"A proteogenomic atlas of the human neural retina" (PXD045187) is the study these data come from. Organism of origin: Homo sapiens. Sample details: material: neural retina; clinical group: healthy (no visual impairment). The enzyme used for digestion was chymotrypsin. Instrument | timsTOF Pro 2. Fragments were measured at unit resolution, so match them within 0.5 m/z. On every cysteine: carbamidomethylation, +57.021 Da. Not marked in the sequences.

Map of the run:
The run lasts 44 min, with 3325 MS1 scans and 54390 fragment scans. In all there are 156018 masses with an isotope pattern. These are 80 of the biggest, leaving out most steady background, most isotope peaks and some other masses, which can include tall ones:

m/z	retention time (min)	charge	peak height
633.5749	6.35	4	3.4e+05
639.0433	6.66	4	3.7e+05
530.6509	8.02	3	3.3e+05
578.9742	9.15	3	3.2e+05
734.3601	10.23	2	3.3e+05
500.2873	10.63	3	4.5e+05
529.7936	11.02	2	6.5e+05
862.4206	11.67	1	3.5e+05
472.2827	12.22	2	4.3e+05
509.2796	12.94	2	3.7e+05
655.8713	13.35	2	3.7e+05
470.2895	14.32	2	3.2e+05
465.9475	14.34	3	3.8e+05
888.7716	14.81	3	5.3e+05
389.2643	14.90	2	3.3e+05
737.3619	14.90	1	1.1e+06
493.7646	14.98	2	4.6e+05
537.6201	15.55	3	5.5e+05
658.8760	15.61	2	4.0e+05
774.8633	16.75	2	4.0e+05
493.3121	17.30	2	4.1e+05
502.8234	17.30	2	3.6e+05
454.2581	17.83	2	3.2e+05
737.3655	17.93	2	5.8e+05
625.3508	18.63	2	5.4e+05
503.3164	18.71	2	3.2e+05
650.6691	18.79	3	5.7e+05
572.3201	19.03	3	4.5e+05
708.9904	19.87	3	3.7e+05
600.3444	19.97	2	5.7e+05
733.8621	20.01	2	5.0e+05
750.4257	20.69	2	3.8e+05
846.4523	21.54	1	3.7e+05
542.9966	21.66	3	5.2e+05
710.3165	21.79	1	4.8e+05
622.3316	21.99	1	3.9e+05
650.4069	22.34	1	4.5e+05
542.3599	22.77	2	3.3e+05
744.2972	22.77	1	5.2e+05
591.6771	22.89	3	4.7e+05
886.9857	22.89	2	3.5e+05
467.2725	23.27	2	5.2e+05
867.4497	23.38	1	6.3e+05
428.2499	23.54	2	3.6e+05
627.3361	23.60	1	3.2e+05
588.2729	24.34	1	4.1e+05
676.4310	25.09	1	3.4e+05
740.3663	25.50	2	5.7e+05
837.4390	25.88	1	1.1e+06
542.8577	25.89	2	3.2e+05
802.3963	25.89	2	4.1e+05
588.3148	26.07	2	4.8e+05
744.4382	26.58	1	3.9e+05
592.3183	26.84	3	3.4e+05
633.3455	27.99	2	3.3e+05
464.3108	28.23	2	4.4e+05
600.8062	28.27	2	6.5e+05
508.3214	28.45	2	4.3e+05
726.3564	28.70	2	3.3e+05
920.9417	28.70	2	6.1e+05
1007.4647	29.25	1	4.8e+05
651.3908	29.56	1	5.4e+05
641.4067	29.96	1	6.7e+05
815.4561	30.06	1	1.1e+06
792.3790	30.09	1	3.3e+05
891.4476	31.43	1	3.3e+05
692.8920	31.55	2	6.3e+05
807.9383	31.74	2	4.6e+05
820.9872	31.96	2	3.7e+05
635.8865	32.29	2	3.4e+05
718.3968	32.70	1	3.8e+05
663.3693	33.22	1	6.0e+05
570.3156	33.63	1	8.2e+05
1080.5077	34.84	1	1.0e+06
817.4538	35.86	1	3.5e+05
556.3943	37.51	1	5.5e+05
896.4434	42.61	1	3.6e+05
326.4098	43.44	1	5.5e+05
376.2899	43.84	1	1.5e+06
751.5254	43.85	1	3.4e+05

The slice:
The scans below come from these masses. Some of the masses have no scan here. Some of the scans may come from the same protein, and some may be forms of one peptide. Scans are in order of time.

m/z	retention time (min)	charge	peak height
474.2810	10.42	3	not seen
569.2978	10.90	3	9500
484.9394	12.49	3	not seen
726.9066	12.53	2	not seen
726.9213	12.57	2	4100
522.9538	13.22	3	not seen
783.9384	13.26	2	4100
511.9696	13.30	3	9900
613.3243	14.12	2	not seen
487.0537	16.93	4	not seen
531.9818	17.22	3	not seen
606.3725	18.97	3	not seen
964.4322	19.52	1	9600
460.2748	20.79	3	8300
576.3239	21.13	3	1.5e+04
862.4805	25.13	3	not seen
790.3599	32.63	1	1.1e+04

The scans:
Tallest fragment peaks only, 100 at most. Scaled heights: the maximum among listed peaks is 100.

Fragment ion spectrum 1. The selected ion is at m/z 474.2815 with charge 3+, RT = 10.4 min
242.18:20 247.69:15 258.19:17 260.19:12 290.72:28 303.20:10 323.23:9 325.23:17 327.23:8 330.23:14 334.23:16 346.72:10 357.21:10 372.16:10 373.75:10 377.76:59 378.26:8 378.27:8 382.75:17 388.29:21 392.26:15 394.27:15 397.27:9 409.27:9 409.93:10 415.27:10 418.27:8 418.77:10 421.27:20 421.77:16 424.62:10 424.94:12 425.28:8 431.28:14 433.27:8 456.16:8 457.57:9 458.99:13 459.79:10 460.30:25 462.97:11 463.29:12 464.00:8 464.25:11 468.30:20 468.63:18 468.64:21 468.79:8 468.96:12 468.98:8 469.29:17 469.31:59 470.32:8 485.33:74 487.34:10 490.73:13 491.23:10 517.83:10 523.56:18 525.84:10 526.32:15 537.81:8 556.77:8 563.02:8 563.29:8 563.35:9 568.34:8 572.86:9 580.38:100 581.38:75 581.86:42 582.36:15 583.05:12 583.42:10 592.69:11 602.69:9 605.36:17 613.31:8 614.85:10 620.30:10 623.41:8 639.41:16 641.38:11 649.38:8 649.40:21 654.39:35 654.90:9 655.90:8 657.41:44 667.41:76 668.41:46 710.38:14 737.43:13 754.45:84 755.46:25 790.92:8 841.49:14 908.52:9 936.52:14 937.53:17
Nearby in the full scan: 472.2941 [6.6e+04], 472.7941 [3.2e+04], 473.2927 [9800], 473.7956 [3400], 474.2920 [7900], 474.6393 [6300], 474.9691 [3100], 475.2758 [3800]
Peak annotations: [(260.19, "y2"), (388.29, "y3"), (485.33, "y4"), (657.41, "y6"), (754.45, "y7"), (377.76, "y7++"), (841.49, "y8"), (421.27, "y8++"), (258.19, "b2"), (580.38, "b5"), (667.41, "b6"), (334.23, "b6++"), (418.27, "b8++"), (936.52, "b9"), (242.18, "y2-H2O"), (568.34, "y5-H2O"), (563.35, "b5-NH3"), (649.38, "b6-H2O"), (327.23, "a3"), (755.46, "y7 isotope")]
Candidates:
* RTPPKSPATPKQL - 0.99

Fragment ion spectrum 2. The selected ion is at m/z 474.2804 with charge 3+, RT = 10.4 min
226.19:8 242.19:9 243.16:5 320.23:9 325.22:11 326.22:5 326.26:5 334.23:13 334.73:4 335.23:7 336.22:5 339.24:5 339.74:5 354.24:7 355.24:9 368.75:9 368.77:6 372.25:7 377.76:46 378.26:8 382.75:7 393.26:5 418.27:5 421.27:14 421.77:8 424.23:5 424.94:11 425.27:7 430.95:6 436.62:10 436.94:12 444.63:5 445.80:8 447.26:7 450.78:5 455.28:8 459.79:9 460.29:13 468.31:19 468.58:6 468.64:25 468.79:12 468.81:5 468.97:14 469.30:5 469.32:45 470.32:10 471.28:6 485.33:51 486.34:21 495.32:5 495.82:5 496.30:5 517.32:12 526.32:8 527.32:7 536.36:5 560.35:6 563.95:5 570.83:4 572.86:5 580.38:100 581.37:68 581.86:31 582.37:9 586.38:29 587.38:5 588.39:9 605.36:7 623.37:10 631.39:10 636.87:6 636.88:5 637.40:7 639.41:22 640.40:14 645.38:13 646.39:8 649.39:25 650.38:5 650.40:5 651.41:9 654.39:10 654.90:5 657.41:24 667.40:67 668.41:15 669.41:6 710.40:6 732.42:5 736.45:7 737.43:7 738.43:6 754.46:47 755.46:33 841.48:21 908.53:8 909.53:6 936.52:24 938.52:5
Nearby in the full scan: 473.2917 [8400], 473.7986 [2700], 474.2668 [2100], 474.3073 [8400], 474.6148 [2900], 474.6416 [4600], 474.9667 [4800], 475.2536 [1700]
Same precursor as scan 1 and at about the same time. Recurring here: scan 1's b8++, b9, y4, y6, y7, y7++, y8 and y8++.
Peak annotations: [(485.33, "y4"), (586.38, "y5"), (657.41, "y6"), (754.46, "y7"), (377.76, "y7++"), (841.48, "y8"), (421.27, "y8++"), (355.24, "b3"), (580.38, "b5"), (667.40, "b6"), (334.23, "b6++"), (418.27, "b8++"), (936.52, "b9"), (468.97, "b9++"), (517.32, "b10++"), (645.38, "b12++"), (242.19, "y2-H2O"), (649.39, "b6-H2O"), (325.22, "b6-H2O++"), (459.79, "b9-H2O++"), (639.41, "y6-H2O or a6"), (486.34, "y4 isotope"), (587.38, "y5 isotope"), (668.41, "b6 isotope")]
Candidates:
* RTPPKSPATPKQL - 0.99

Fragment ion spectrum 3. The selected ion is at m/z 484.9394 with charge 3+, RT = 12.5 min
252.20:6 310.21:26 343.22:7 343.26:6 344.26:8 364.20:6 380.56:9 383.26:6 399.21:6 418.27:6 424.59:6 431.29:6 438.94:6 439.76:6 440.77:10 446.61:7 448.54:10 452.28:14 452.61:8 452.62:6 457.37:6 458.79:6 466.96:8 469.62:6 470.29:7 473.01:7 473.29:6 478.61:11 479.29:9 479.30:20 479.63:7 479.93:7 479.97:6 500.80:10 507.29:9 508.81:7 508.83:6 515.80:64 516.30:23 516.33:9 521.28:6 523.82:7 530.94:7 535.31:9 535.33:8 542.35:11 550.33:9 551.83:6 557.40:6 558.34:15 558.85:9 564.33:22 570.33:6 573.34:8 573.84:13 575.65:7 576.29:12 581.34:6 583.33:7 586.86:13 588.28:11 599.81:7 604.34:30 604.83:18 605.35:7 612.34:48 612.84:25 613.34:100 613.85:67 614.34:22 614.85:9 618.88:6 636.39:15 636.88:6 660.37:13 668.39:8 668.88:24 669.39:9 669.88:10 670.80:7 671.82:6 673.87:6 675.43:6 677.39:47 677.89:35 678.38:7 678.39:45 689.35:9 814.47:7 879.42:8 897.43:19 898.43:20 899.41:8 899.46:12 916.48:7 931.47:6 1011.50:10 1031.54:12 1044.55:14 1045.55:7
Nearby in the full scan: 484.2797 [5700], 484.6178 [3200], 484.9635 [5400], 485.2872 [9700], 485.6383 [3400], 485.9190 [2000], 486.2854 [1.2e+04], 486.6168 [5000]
Peak annotations: [(310.21, "y2"), (897.43, "y8"), (380.56, "y10+++"), (677.39, "y12++"), (452.28, "y12+++"), (916.48, "b9"), (458.79, "b9++"), (515.80, "b10++"), (636.39, "b12++"), (604.34, "y11-H2O++"), (613.34, "y11++ or b6"), (479.30, "prec-H2O+++")]
Candidates:
* VKSKIGSTDNIKY - 0.99

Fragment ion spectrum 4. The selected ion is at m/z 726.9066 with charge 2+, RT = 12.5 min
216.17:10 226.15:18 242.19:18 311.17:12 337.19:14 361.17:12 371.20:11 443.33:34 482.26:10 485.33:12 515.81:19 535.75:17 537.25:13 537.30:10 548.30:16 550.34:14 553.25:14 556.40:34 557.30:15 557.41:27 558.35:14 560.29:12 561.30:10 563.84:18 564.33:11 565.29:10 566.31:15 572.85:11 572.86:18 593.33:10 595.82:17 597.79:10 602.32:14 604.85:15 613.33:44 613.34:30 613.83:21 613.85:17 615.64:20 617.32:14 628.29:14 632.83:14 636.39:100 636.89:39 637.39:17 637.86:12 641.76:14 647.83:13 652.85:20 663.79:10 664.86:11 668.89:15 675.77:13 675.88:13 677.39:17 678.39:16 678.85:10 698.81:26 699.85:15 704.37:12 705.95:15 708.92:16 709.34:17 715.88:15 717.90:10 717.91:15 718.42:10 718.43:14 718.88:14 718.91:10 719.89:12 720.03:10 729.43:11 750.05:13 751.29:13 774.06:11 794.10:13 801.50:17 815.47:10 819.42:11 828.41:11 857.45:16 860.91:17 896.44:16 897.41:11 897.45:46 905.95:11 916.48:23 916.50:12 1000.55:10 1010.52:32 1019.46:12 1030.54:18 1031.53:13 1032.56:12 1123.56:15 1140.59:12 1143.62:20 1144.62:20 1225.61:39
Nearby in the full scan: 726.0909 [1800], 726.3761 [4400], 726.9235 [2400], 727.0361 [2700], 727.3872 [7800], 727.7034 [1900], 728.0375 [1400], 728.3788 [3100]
The same neutral mass as scan 3, at another charge and at about the same time. Shared peaks include that scan's b9, b12++, y8 and y12++.
Peak annotations: [(537.25, "y4"), (897.45, "y8"), (1010.52, "y9"), (1225.61, "y11"), (677.39, "y12++"), (443.33, "b4"), (556.40, "b5"), (801.50, "b8"), (916.48, "b9"), (1030.54, "b10"), (1143.62, "b11"), (636.39, "b12++"), (613.33, "b6 or y11++"), (717.91, "prec-H2O++"), (557.30, "b5 isotope"), (1031.53, "b10 isotope")]
Candidates:
* VKSKIGSTDNIKY - 0.99

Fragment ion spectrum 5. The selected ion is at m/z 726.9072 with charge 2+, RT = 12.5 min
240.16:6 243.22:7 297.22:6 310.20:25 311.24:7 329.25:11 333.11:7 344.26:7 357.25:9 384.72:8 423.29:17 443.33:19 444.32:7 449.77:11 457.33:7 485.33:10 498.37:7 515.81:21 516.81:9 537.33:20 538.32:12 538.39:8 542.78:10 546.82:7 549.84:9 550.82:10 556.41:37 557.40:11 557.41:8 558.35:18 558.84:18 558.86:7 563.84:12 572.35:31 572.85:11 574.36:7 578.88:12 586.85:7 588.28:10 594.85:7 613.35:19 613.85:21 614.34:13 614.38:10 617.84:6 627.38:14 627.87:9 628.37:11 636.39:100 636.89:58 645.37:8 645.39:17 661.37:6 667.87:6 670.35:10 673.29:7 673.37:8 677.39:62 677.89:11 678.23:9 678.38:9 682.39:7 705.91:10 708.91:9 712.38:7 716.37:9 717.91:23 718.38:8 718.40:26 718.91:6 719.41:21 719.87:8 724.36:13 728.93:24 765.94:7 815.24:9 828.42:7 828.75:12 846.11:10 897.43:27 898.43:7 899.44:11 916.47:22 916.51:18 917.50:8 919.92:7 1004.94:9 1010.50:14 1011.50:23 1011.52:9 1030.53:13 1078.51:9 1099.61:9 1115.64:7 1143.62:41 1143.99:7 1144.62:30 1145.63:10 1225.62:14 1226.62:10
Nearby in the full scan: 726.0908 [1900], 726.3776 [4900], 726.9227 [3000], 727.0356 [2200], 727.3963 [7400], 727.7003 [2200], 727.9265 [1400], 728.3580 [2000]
The same precursor as scan 4 and at about the same time. The peaks in common include scan 4's b10, b11, b12++, y4, y8, y9, y11 and y12++.
Peak annotations: [(310.20, "y2"), (423.29, "y3"), (537.33, "y4"), (897.43, "y8"), (1010.50, "y9"), (1225.62, "y11"), (677.39, "y12++"), (443.33, "b4"), (556.41, "b5"), (916.47, "b9"), (1030.53, "b10"), (1143.62, "b11"), (572.35, "b11++"), (636.39, "b12++"), (297.22, "b3-H2O"), (682.39, "b7-H2O"), (1115.64, "a11"), (613.35, "b6 or y11++"), (717.91, "prec-H2O++"), (444.32, "b4 isotope"), (557.40, "b5 isotope"), (1226.62, "y11 isotope")]
Candidates:
* VKSKIGSTDNIKY - 0.99

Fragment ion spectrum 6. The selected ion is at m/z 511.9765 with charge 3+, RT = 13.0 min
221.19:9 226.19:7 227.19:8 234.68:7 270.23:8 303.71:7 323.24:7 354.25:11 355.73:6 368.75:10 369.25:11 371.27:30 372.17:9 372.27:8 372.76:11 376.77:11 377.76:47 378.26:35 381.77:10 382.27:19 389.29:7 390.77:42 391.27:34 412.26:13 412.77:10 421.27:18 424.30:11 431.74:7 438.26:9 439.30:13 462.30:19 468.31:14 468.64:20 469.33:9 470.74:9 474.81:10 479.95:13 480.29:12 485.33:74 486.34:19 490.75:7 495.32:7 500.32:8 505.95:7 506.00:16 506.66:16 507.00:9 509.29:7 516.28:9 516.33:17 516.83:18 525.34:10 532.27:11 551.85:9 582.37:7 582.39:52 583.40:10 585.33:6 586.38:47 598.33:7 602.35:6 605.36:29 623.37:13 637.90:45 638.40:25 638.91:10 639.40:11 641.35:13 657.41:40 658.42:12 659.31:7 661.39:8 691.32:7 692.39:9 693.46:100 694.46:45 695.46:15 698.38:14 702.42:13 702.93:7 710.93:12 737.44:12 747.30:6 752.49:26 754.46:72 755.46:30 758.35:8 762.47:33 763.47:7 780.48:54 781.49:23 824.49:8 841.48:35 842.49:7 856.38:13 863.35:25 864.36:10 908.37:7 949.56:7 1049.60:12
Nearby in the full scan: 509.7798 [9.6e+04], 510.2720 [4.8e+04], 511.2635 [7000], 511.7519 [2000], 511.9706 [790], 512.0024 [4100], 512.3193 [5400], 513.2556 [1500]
Relative to scan 1, this peptide measures about 113.09 Da heavier. Shared peaks include that scan's y4, y6, y7, y7++, y8 and y8++. Moved by the same mass, divided by the ion's charge: that scan's b2 to 371.27 (b3 here), b5 to 693.46 (b6 here), b6 to 780.48 (b7 here), b6++ to 390.77 (b7++ here), b8++ to 474.81 (b9++ here).
Peak annotations: [(485.33, "y4"), (586.38, "y5"), (657.41, "y6"), (754.46, "y7"), (377.76, "y7++"), (841.48, "y8"), (421.27, "y8++"), (582.39, "y11++"), (710.93, "y13++"), (270.23, "b2"), (371.27, "b3"), (234.68, "b4++"), (693.46, "b6"), (780.48, "b7"), (390.77, "b7++"), (439.30, "b8++"), (474.81, "b9++"), (1049.60, "b10"), (637.90, "b12++"), (737.44, "y7-NH3"), (824.49, "y8-NH3"), (354.25, "b3-NH3"), (762.47, "b7-H2O"), (506.00, "prec-H2O+++"), (372.17, "b3 isotope"), (486.34, "y4 isotope"), (658.42, "y6 isotope"), (694.46, "b6 isotope"), (755.46, "y7 isotope"), (781.49, "b7 isotope"), (842.49, "y8 isotope")]
Candidates:
* IRTPPKSPATPKQL - 0.99

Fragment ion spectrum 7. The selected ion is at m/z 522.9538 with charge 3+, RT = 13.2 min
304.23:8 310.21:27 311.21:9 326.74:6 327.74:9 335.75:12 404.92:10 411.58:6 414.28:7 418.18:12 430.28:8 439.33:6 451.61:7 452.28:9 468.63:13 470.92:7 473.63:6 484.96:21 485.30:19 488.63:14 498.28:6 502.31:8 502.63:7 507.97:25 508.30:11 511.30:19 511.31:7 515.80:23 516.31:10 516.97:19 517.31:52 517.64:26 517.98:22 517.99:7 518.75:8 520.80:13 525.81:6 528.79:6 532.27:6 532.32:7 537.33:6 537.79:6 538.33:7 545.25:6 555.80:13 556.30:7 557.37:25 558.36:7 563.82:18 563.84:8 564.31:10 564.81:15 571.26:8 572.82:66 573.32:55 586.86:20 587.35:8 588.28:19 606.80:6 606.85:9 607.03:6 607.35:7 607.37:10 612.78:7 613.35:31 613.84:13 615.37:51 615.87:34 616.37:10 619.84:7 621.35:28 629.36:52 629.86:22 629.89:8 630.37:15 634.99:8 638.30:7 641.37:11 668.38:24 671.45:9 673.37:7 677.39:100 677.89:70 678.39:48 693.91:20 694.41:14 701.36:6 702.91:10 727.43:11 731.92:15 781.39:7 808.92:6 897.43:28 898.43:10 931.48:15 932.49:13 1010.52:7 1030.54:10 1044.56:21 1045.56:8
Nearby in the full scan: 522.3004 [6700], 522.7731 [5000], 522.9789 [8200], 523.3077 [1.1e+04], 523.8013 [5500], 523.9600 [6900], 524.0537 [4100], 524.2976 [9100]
Compared with scan 5, the neutral mass is about 114.04 Da heavier. Shared peaks include scan 5's y2, y4, y8, y9 and y12++. Shifted by that mass, divided by the ion's charge: that scan's b4 to 557.37 (b5 here), b9 to 1030.54 (b10 here), b11++ to 629.36 (b12++ here).
Peak annotations: [(310.21, "y2"), (537.33, "y4"), (897.43, "y8"), (1010.52, "y9"), (613.35, "y11++"), (677.39, "y12++"), (557.37, "b5"), (335.75, "b6++"), (727.43, "b7"), (1030.54, "b10"), (515.80, "b10++"), (572.82, "b11++"), (629.36, "b12++"), (517.31, "prec-H2O+++"), (558.36, "b5 isotope"), (898.43, "y8 isotope")]
Candidates:
* NVKSKIGSTDNIKY - 0.99

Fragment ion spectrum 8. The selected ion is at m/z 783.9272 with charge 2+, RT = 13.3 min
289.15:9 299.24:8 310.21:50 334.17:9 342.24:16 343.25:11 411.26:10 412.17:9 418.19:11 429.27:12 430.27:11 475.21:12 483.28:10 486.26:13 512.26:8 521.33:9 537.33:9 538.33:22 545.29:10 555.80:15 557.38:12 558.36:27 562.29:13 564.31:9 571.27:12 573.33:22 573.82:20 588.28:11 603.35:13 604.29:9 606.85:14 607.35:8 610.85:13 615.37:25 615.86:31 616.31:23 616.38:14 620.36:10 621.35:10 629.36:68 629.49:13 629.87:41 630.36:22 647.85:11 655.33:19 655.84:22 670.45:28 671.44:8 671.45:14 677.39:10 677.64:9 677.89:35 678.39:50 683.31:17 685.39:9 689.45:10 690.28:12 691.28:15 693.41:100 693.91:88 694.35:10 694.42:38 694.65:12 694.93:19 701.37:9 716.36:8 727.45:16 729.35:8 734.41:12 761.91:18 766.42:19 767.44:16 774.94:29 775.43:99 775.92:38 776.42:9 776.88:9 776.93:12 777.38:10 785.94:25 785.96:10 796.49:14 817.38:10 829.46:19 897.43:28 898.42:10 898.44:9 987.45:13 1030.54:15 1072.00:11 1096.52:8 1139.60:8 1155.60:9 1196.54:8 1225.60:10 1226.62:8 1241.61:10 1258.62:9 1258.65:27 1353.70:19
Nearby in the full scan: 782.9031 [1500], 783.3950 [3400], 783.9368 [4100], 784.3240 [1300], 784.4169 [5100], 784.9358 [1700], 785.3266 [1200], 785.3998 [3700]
The same neutral mass as scan 7, at another charge and at about the same time. Recurring here: that scan's b5, b7, b10, b12++, y2, y4 and y8.
Peak annotations: [(310.21, "y2"), (537.33, "y4"), (897.43, "y8"), (1225.60, "y11"), (1353.70, "y12"), (342.24, "b3"), (429.27, "b4"), (557.38, "b5"), (670.45, "b6"), (727.45, "b7"), (1030.54, "b10"), (629.36, "b12++"), (693.41, "b13++"), (411.26, "b4-H2O"), (796.49, "b8-H2O"), (774.94, "prec-H2O++"), (671.44, "b6 isotope"), (898.42, "y8 isotope"), (1226.62, "y11 isotope")]
Candidates:
* NVKSKIGSTDNIKY - 0.99

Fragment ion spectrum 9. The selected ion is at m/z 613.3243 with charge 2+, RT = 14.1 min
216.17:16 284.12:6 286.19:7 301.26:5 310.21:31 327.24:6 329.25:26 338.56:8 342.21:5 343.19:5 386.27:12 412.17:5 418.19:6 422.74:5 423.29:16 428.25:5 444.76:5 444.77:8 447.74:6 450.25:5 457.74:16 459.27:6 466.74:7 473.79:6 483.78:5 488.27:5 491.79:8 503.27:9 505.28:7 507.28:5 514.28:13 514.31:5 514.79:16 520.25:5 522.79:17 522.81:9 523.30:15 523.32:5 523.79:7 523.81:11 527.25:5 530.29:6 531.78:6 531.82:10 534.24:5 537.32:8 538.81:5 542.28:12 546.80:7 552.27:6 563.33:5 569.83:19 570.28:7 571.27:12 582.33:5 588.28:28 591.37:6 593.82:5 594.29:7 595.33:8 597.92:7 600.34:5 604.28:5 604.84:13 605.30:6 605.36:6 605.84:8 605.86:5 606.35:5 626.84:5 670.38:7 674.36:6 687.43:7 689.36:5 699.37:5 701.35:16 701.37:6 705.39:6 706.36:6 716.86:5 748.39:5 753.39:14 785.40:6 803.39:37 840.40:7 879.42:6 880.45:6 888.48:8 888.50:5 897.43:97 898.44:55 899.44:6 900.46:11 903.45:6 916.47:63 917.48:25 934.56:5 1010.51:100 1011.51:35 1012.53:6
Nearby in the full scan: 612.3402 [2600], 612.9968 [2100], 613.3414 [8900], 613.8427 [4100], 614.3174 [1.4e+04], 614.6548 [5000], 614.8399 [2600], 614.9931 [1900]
Compared with scan 3, the neutral mass is about 227.16 Da lighter. Recurring here: that scan's y2 and y8. Moved by the same mass, divided by the ion's charge: scan 3's b9 to 689.36 (b7 here), b12++ to 522.79 (b10++ here).
Peak annotations: [(310.21, "y2"), (423.29, "y3"), (537.32, "y4"), (753.39, "y6"), (840.40, "y7"), (897.43, "y8"), (1010.51, "y9"), (569.83, "y10++"), (216.17, "b2"), (329.25, "b3"), (386.27, "b4"), (689.36, "b7"), (803.39, "b8"), (916.47, "b9"), (522.79, "b10++"), (520.25, "y4-NH3"), (879.42, "y8-H2O"), (785.40, "b8-H2O"), (301.26, "a3"), (888.48, "a9"), (898.44, "y8 isotope"), (917.48, "b9 isotope"), (1011.51, "y9 isotope")]
Candidates:
* SKIGSTDNIKY - 0.98

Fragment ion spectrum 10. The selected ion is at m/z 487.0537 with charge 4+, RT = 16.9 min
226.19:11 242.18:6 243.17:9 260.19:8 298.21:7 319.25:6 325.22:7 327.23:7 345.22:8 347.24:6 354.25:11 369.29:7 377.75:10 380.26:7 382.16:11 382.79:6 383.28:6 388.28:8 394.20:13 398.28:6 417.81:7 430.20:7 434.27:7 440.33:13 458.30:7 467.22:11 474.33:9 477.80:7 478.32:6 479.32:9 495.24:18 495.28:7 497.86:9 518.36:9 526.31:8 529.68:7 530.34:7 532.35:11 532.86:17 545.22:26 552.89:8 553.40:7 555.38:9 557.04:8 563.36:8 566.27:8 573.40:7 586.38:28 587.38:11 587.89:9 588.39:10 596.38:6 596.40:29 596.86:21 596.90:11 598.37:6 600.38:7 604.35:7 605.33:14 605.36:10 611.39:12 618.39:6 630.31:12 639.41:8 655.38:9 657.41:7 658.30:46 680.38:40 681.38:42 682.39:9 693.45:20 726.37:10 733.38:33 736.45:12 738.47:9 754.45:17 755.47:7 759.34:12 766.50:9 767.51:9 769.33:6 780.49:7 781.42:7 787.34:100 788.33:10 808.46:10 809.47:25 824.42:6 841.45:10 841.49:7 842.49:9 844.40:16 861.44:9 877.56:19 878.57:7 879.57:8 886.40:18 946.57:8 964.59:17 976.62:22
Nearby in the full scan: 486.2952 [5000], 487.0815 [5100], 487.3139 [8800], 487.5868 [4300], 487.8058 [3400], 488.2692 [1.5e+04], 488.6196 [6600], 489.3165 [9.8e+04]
Against scan 6, the neutral mass is about 411.28 Da heavier. Shared peaks include scan 6's y5, y6, y7 and y8. Shifted by that mass, divided by the ion's charge: that scan's b2 to 681.38 (b6 here), b4++ to 440.33 (b8++ here), b7++ to 596.40 (b11++ here), b9++ to 680.38 (b13++ here).
Peak annotations: [(260.19, "y2"), (388.28, "y3"), (586.38, "y5"), (657.41, "y6"), (754.45, "y7"), (841.45, "y8"), (767.51, "y14++"), (681.38, "b6"), (879.57, "b8"), (440.33, "b8++"), (976.62, "b9"), (552.89, "b10++"), (596.40, "b11++"), (680.38, "b13++"), (242.18, "y2-H2O"), (639.41, "y6-H2O"), (736.45, "y7-H2O"), (394.20, "b4-H2O"), (243.17, "y2-NH3 or y4++"), (587.38, "y5 isotope"), (682.39, "b6 isotope"), (755.47, "y7 isotope")]
Candidates:
* KVAIIRTPPKSPATPKQL - 0.99

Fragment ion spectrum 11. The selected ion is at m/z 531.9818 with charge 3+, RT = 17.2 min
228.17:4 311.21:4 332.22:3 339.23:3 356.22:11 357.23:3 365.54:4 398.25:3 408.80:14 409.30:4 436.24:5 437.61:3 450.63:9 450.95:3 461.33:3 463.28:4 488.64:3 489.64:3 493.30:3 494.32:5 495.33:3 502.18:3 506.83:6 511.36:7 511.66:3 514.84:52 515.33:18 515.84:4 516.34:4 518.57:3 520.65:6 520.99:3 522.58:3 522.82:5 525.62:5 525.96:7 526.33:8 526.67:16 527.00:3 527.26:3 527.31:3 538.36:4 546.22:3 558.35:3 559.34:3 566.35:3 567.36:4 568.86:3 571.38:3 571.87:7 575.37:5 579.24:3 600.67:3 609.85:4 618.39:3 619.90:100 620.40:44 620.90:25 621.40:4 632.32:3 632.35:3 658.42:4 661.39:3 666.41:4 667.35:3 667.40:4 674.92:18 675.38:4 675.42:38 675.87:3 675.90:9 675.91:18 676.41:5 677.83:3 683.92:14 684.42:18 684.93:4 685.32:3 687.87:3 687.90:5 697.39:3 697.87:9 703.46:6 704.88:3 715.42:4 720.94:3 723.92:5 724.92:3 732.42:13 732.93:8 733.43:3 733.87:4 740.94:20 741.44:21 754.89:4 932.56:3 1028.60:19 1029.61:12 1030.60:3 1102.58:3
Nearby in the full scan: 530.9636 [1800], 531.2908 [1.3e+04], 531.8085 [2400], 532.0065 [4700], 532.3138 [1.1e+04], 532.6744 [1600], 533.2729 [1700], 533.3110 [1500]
Peak annotations: [(461.33, "y4"), (575.37, "y5"), (703.46, "y6"), (408.80, "y7++"), (1028.60, "y9"), (514.84, "y9++"), (619.90, "y11++"), (683.92, "y12++"), (740.94, "y13++"), (228.17, "b2"), (356.22, "b3"), (566.35, "b5"), (674.92, "y12-H2O++"), (357.23, "b3 isotope"), (1029.61, "y9 isotope")]
Candidates:
* INQPLPDLKNVKSK - 0.99

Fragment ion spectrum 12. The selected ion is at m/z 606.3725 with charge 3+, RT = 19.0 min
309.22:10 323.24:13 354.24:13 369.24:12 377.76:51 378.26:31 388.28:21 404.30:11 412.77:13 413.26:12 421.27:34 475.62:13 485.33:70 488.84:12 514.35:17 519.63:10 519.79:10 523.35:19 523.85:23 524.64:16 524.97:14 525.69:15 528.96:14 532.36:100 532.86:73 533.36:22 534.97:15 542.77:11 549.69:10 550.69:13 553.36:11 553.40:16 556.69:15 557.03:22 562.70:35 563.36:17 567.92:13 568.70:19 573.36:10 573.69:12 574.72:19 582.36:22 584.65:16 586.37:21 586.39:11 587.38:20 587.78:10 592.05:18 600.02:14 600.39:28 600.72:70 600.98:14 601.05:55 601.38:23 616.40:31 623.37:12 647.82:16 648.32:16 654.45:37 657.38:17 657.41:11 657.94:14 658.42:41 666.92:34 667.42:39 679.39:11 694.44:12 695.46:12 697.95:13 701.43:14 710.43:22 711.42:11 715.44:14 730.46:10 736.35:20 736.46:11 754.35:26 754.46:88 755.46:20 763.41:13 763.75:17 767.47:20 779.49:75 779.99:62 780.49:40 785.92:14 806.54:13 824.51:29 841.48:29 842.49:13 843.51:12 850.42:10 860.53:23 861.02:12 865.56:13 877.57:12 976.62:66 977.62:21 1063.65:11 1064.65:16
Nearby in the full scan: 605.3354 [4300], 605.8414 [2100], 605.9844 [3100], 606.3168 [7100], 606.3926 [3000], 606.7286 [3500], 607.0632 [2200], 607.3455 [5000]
Relative to scan 10, this peptide measures about 128.09 Da lighter. The peaks in common include scan 10's y3, y5, y6, y7, y8 and y14++. Moved by the same mass, divided by the ion's charge: that scan's b6 to 553.40 (b5 here), b10++ to 488.84 (b9++ here), b11++ to 532.36 (b10++ here), b13++ to 616.40 (b12++ here).
Peak annotations: [(388.28, "y3"), (485.33, "y4"), (586.37, "y5"), (657.38, "y6"), (754.46, "y7"), (377.76, "y7++"), (841.48, "y8"), (421.27, "y8++"), (582.36, "y11++"), (767.47, "y14++"), (553.40, "b5"), (654.45, "b6"), (976.62, "b9"), (488.84, "b9++"), (1063.65, "b10"), (532.36, "b10++"), (616.40, "b12++"), (666.92, "b13++"), (715.44, "b14++"), (779.49, "b15++"), (562.70, "b16+++"), (736.46, "y7-H2O"), (600.72, "prec-H2O+++"), (755.46, "y7 isotope"), (842.49, "y8 isotope"), (977.62, "b9 isotope")]
Candidates:
* VAIIRTPPKSPATPKQL - 0.99

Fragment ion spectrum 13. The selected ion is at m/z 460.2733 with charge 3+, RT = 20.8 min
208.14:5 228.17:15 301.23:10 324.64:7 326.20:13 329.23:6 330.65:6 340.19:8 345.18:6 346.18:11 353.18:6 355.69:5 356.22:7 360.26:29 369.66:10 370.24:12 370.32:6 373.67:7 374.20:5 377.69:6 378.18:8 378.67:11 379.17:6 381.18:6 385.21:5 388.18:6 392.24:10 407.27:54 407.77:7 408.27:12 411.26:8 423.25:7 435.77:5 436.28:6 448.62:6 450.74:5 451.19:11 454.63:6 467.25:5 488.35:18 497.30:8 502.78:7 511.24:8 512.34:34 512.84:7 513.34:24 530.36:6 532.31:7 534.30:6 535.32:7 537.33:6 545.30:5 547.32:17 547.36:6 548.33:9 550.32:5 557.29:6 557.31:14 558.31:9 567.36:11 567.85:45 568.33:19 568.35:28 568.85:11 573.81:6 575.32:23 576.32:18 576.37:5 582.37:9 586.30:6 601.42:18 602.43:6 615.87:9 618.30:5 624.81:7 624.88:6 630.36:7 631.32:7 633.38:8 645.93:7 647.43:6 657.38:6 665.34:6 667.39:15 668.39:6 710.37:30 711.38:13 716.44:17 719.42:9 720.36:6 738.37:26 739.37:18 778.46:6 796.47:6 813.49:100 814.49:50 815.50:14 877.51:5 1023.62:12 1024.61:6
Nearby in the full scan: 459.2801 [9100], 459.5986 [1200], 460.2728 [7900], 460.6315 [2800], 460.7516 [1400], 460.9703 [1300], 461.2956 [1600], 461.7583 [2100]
Against scan 11, the neutral mass is about 215.13 Da lighter. Shared peaks include scan 11's b2 and b3. Shifted by that mass, divided by the ion's charge: that scan's y5 to 360.26 (y3 here), y6 to 488.35 (y4 here), y7++ to 301.23 (y5++ here), y9 to 813.49 (y7 here), y9++ to 407.27 (y7++ here).
Peak annotations: [(360.26, "y3"), (488.35, "y4"), (601.42, "y5"), (301.23, "y5++"), (716.44, "y6"), (813.49, "y7"), (407.27, "y7++"), (1023.62, "y9"), (512.34, "y9++"), (633.38, "y11++"), (228.17, "b2"), (356.22, "b3"), (778.46, "b7"), (436.28, "b4-NH3"), (567.36, "b10++ or y10-H2O++"), (602.43, "y5 isotope"), (814.49, "y7 isotope"), (1024.61, "y9 isotope")]
Candidates:
* INQPLPDLKNVK - 0.99

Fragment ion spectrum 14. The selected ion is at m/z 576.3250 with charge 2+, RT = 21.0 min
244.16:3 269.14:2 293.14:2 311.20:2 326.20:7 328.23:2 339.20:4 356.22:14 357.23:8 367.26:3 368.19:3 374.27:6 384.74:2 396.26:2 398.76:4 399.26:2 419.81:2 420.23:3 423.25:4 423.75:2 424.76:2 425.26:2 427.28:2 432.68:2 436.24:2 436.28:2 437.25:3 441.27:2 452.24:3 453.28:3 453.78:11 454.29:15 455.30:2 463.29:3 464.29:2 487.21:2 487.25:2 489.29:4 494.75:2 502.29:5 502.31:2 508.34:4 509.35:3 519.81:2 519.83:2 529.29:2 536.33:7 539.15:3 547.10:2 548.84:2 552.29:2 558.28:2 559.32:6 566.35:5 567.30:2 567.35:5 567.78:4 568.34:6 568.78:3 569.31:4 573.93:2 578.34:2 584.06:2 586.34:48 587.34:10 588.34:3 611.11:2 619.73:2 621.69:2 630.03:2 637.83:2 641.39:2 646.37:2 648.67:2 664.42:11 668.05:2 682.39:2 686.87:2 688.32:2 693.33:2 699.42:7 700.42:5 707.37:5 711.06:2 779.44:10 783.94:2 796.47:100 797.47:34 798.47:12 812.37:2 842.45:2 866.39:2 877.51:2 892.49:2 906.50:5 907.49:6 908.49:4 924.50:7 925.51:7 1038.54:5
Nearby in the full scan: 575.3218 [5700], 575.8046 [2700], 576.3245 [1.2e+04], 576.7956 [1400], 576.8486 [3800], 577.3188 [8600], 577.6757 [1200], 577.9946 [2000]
Compared with scan 13, this peptide measures about 227.16 Da lighter. Recurring here: that scan's b3. Shifted by that mass: scan 13's y5 to 374.27 (y3 here), y6 to 489.29 (y4 here), y7 to 586.34 (y5 here), y9 to 796.47 (y7 here).
Peak annotations: [(374.27, "y3"), (489.29, "y4"), (586.34, "y5"), (699.42, "y6"), (796.47, "y7"), (924.50, "y8"), (1038.54, "y9"), (356.22, "b3"), (566.35, "b5"), (244.16, "y2-NH3"), (568.34, "y5-H2O"), (779.44, "y7-NH3"), (906.50, "y8-H2O"), (907.49, "y8-NH3"), (453.78, "y8-H2O++"), (339.20, "b3-NH3"), (436.24, "b4-NH3"), (328.23, "a3"), (425.26, "a4"), (587.34, "y5 isotope"), (797.47, "y7 isotope"), (908.49, "y8-NH3 isotope")]
Candidates:
* INQPLPDLKN - 0.99

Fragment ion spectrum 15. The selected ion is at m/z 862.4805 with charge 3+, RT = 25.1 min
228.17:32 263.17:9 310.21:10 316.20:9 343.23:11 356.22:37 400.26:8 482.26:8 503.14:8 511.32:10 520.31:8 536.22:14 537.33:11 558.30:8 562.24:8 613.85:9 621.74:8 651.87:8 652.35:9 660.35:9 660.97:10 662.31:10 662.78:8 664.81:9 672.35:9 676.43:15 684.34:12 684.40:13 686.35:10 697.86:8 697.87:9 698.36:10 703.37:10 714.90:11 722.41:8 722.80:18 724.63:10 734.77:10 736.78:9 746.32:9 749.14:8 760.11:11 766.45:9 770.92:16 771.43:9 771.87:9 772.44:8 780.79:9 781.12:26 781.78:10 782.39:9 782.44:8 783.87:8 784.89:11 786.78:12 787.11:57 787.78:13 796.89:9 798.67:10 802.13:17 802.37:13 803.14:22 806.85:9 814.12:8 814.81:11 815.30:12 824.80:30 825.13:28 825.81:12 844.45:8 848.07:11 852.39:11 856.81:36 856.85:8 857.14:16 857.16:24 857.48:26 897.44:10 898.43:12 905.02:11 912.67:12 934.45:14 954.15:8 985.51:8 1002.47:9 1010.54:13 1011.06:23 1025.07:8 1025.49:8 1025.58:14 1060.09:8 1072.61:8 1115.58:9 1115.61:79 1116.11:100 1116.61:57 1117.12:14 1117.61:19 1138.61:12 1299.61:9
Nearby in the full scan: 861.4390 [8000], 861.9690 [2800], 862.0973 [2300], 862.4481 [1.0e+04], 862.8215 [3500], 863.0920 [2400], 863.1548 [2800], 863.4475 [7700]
Against scan 11, the neutral mass is about 991.50 Da heavier. Shared peaks include scan 11's b2 and b3. Shifted by that mass, divided by the ion's charge: scan 11's y11++ to 1116.11 (y20++ here).
Peak annotations: [(310.21, "y2"), (652.35, "y5"), (897.44, "y8"), (1010.54, "y9"), (783.87, "y14++"), (848.07, "y15++"), (1116.11, "y20++"), (787.11, "y21+++"), (228.17, "b2"), (356.22, "b3"), (724.63, "b13++"), (1025.07, "b19++"), (1138.61, "y10 or b21++"), (856.81, "prec-H2O+++")]
Candidates:
* INQPLPDLKNVKSKIGSTDNIKY - 0.90

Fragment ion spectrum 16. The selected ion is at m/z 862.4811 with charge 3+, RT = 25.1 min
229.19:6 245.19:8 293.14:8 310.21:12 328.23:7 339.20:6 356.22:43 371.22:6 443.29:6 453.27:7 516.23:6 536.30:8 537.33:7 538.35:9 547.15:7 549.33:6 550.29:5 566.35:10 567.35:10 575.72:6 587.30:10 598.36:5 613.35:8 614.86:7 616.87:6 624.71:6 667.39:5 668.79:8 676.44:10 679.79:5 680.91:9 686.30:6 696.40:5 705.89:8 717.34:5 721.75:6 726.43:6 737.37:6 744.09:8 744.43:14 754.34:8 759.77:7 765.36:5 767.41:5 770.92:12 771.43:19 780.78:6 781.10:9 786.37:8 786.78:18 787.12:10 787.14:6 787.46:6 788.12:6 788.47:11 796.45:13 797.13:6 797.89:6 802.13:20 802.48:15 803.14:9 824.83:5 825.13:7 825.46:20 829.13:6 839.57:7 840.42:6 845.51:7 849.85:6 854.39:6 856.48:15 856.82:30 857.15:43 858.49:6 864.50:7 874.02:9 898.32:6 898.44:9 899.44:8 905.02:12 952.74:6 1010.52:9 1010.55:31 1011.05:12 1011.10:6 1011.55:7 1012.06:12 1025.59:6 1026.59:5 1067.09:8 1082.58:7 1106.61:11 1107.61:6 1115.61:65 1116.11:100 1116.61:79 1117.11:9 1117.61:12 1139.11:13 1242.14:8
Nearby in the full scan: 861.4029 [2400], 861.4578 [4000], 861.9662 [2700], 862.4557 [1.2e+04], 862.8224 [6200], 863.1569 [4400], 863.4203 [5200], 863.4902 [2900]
The same precursor as scan 15 and at about the same time. The peaks in common include that scan's b3, y2, y9, y20++ and y21+++.
Peak annotations: [(310.21, "y2"), (1010.55, "y9"), (613.35, "y11++"), (1011.05, "y18++"), (1067.09, "y19++"), (1116.11, "y20++"), (744.43, "y20+++"), (787.12, "y21+++"), (356.22, "b3"), (453.27, "b4"), (566.35, "b5"), (616.87, "b11++"), (680.91, "b12++"), (788.47, "b14++"), (1139.11, "b21++"), (802.48, "b22+++"), (293.14, "y2-NH3"), (1106.61, "y20-H2O++"), (339.20, "b3-NH3"), (549.33, "b5-NH3"), (1116.61, "b10-NH3"), (328.23, "a3"), (538.35, "a5"), (856.82, "prec-H2O+++")]
Candidates:
* INQPLPDLKNVKSKIGSTDNIKY - 0.99

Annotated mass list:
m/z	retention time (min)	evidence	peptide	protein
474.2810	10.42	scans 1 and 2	RTPPKSPATPKQL	MAP2
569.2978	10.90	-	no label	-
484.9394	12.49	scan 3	VKSKIGSTDNIKY	MAP2
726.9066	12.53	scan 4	VKSKIGSTDNIKY	MAP2
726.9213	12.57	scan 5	VKSKIGSTDNIKY	MAP2
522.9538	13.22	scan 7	NVKSKIGSTDNIKY	MAP2
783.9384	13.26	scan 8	NVKSKIGSTDNIKY	MAP2
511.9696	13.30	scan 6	IRTPPKSPATPKQL	MAP2
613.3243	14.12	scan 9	SKIGSTDNIKY	MAP2
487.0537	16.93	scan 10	KVAIIRTPPKSPATPKQL	MAP2
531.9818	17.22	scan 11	INQPLPDLKNVKSK	MAP2
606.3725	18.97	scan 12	VAIIRTPPKSPATPKQL	MAP2
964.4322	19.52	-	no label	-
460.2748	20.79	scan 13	INQPLPDLKNVK	MAP2
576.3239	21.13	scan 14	INQPLPDLKN	MAP2
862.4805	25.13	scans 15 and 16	INQPLPDLKNVKSKIGSTDNIKY	MAP2
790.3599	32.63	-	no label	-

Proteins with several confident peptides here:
- Scans 1, 2, 3, 4, 5, 6, 7, 8, 9, 10, 11, 12, 13, 14, 15 and 16: 11 peptides of Microtubule-associated protein 2 (MAP2, P11137). These scans cover residues 1643-1660 and 1663-1685 of its 1827 residues.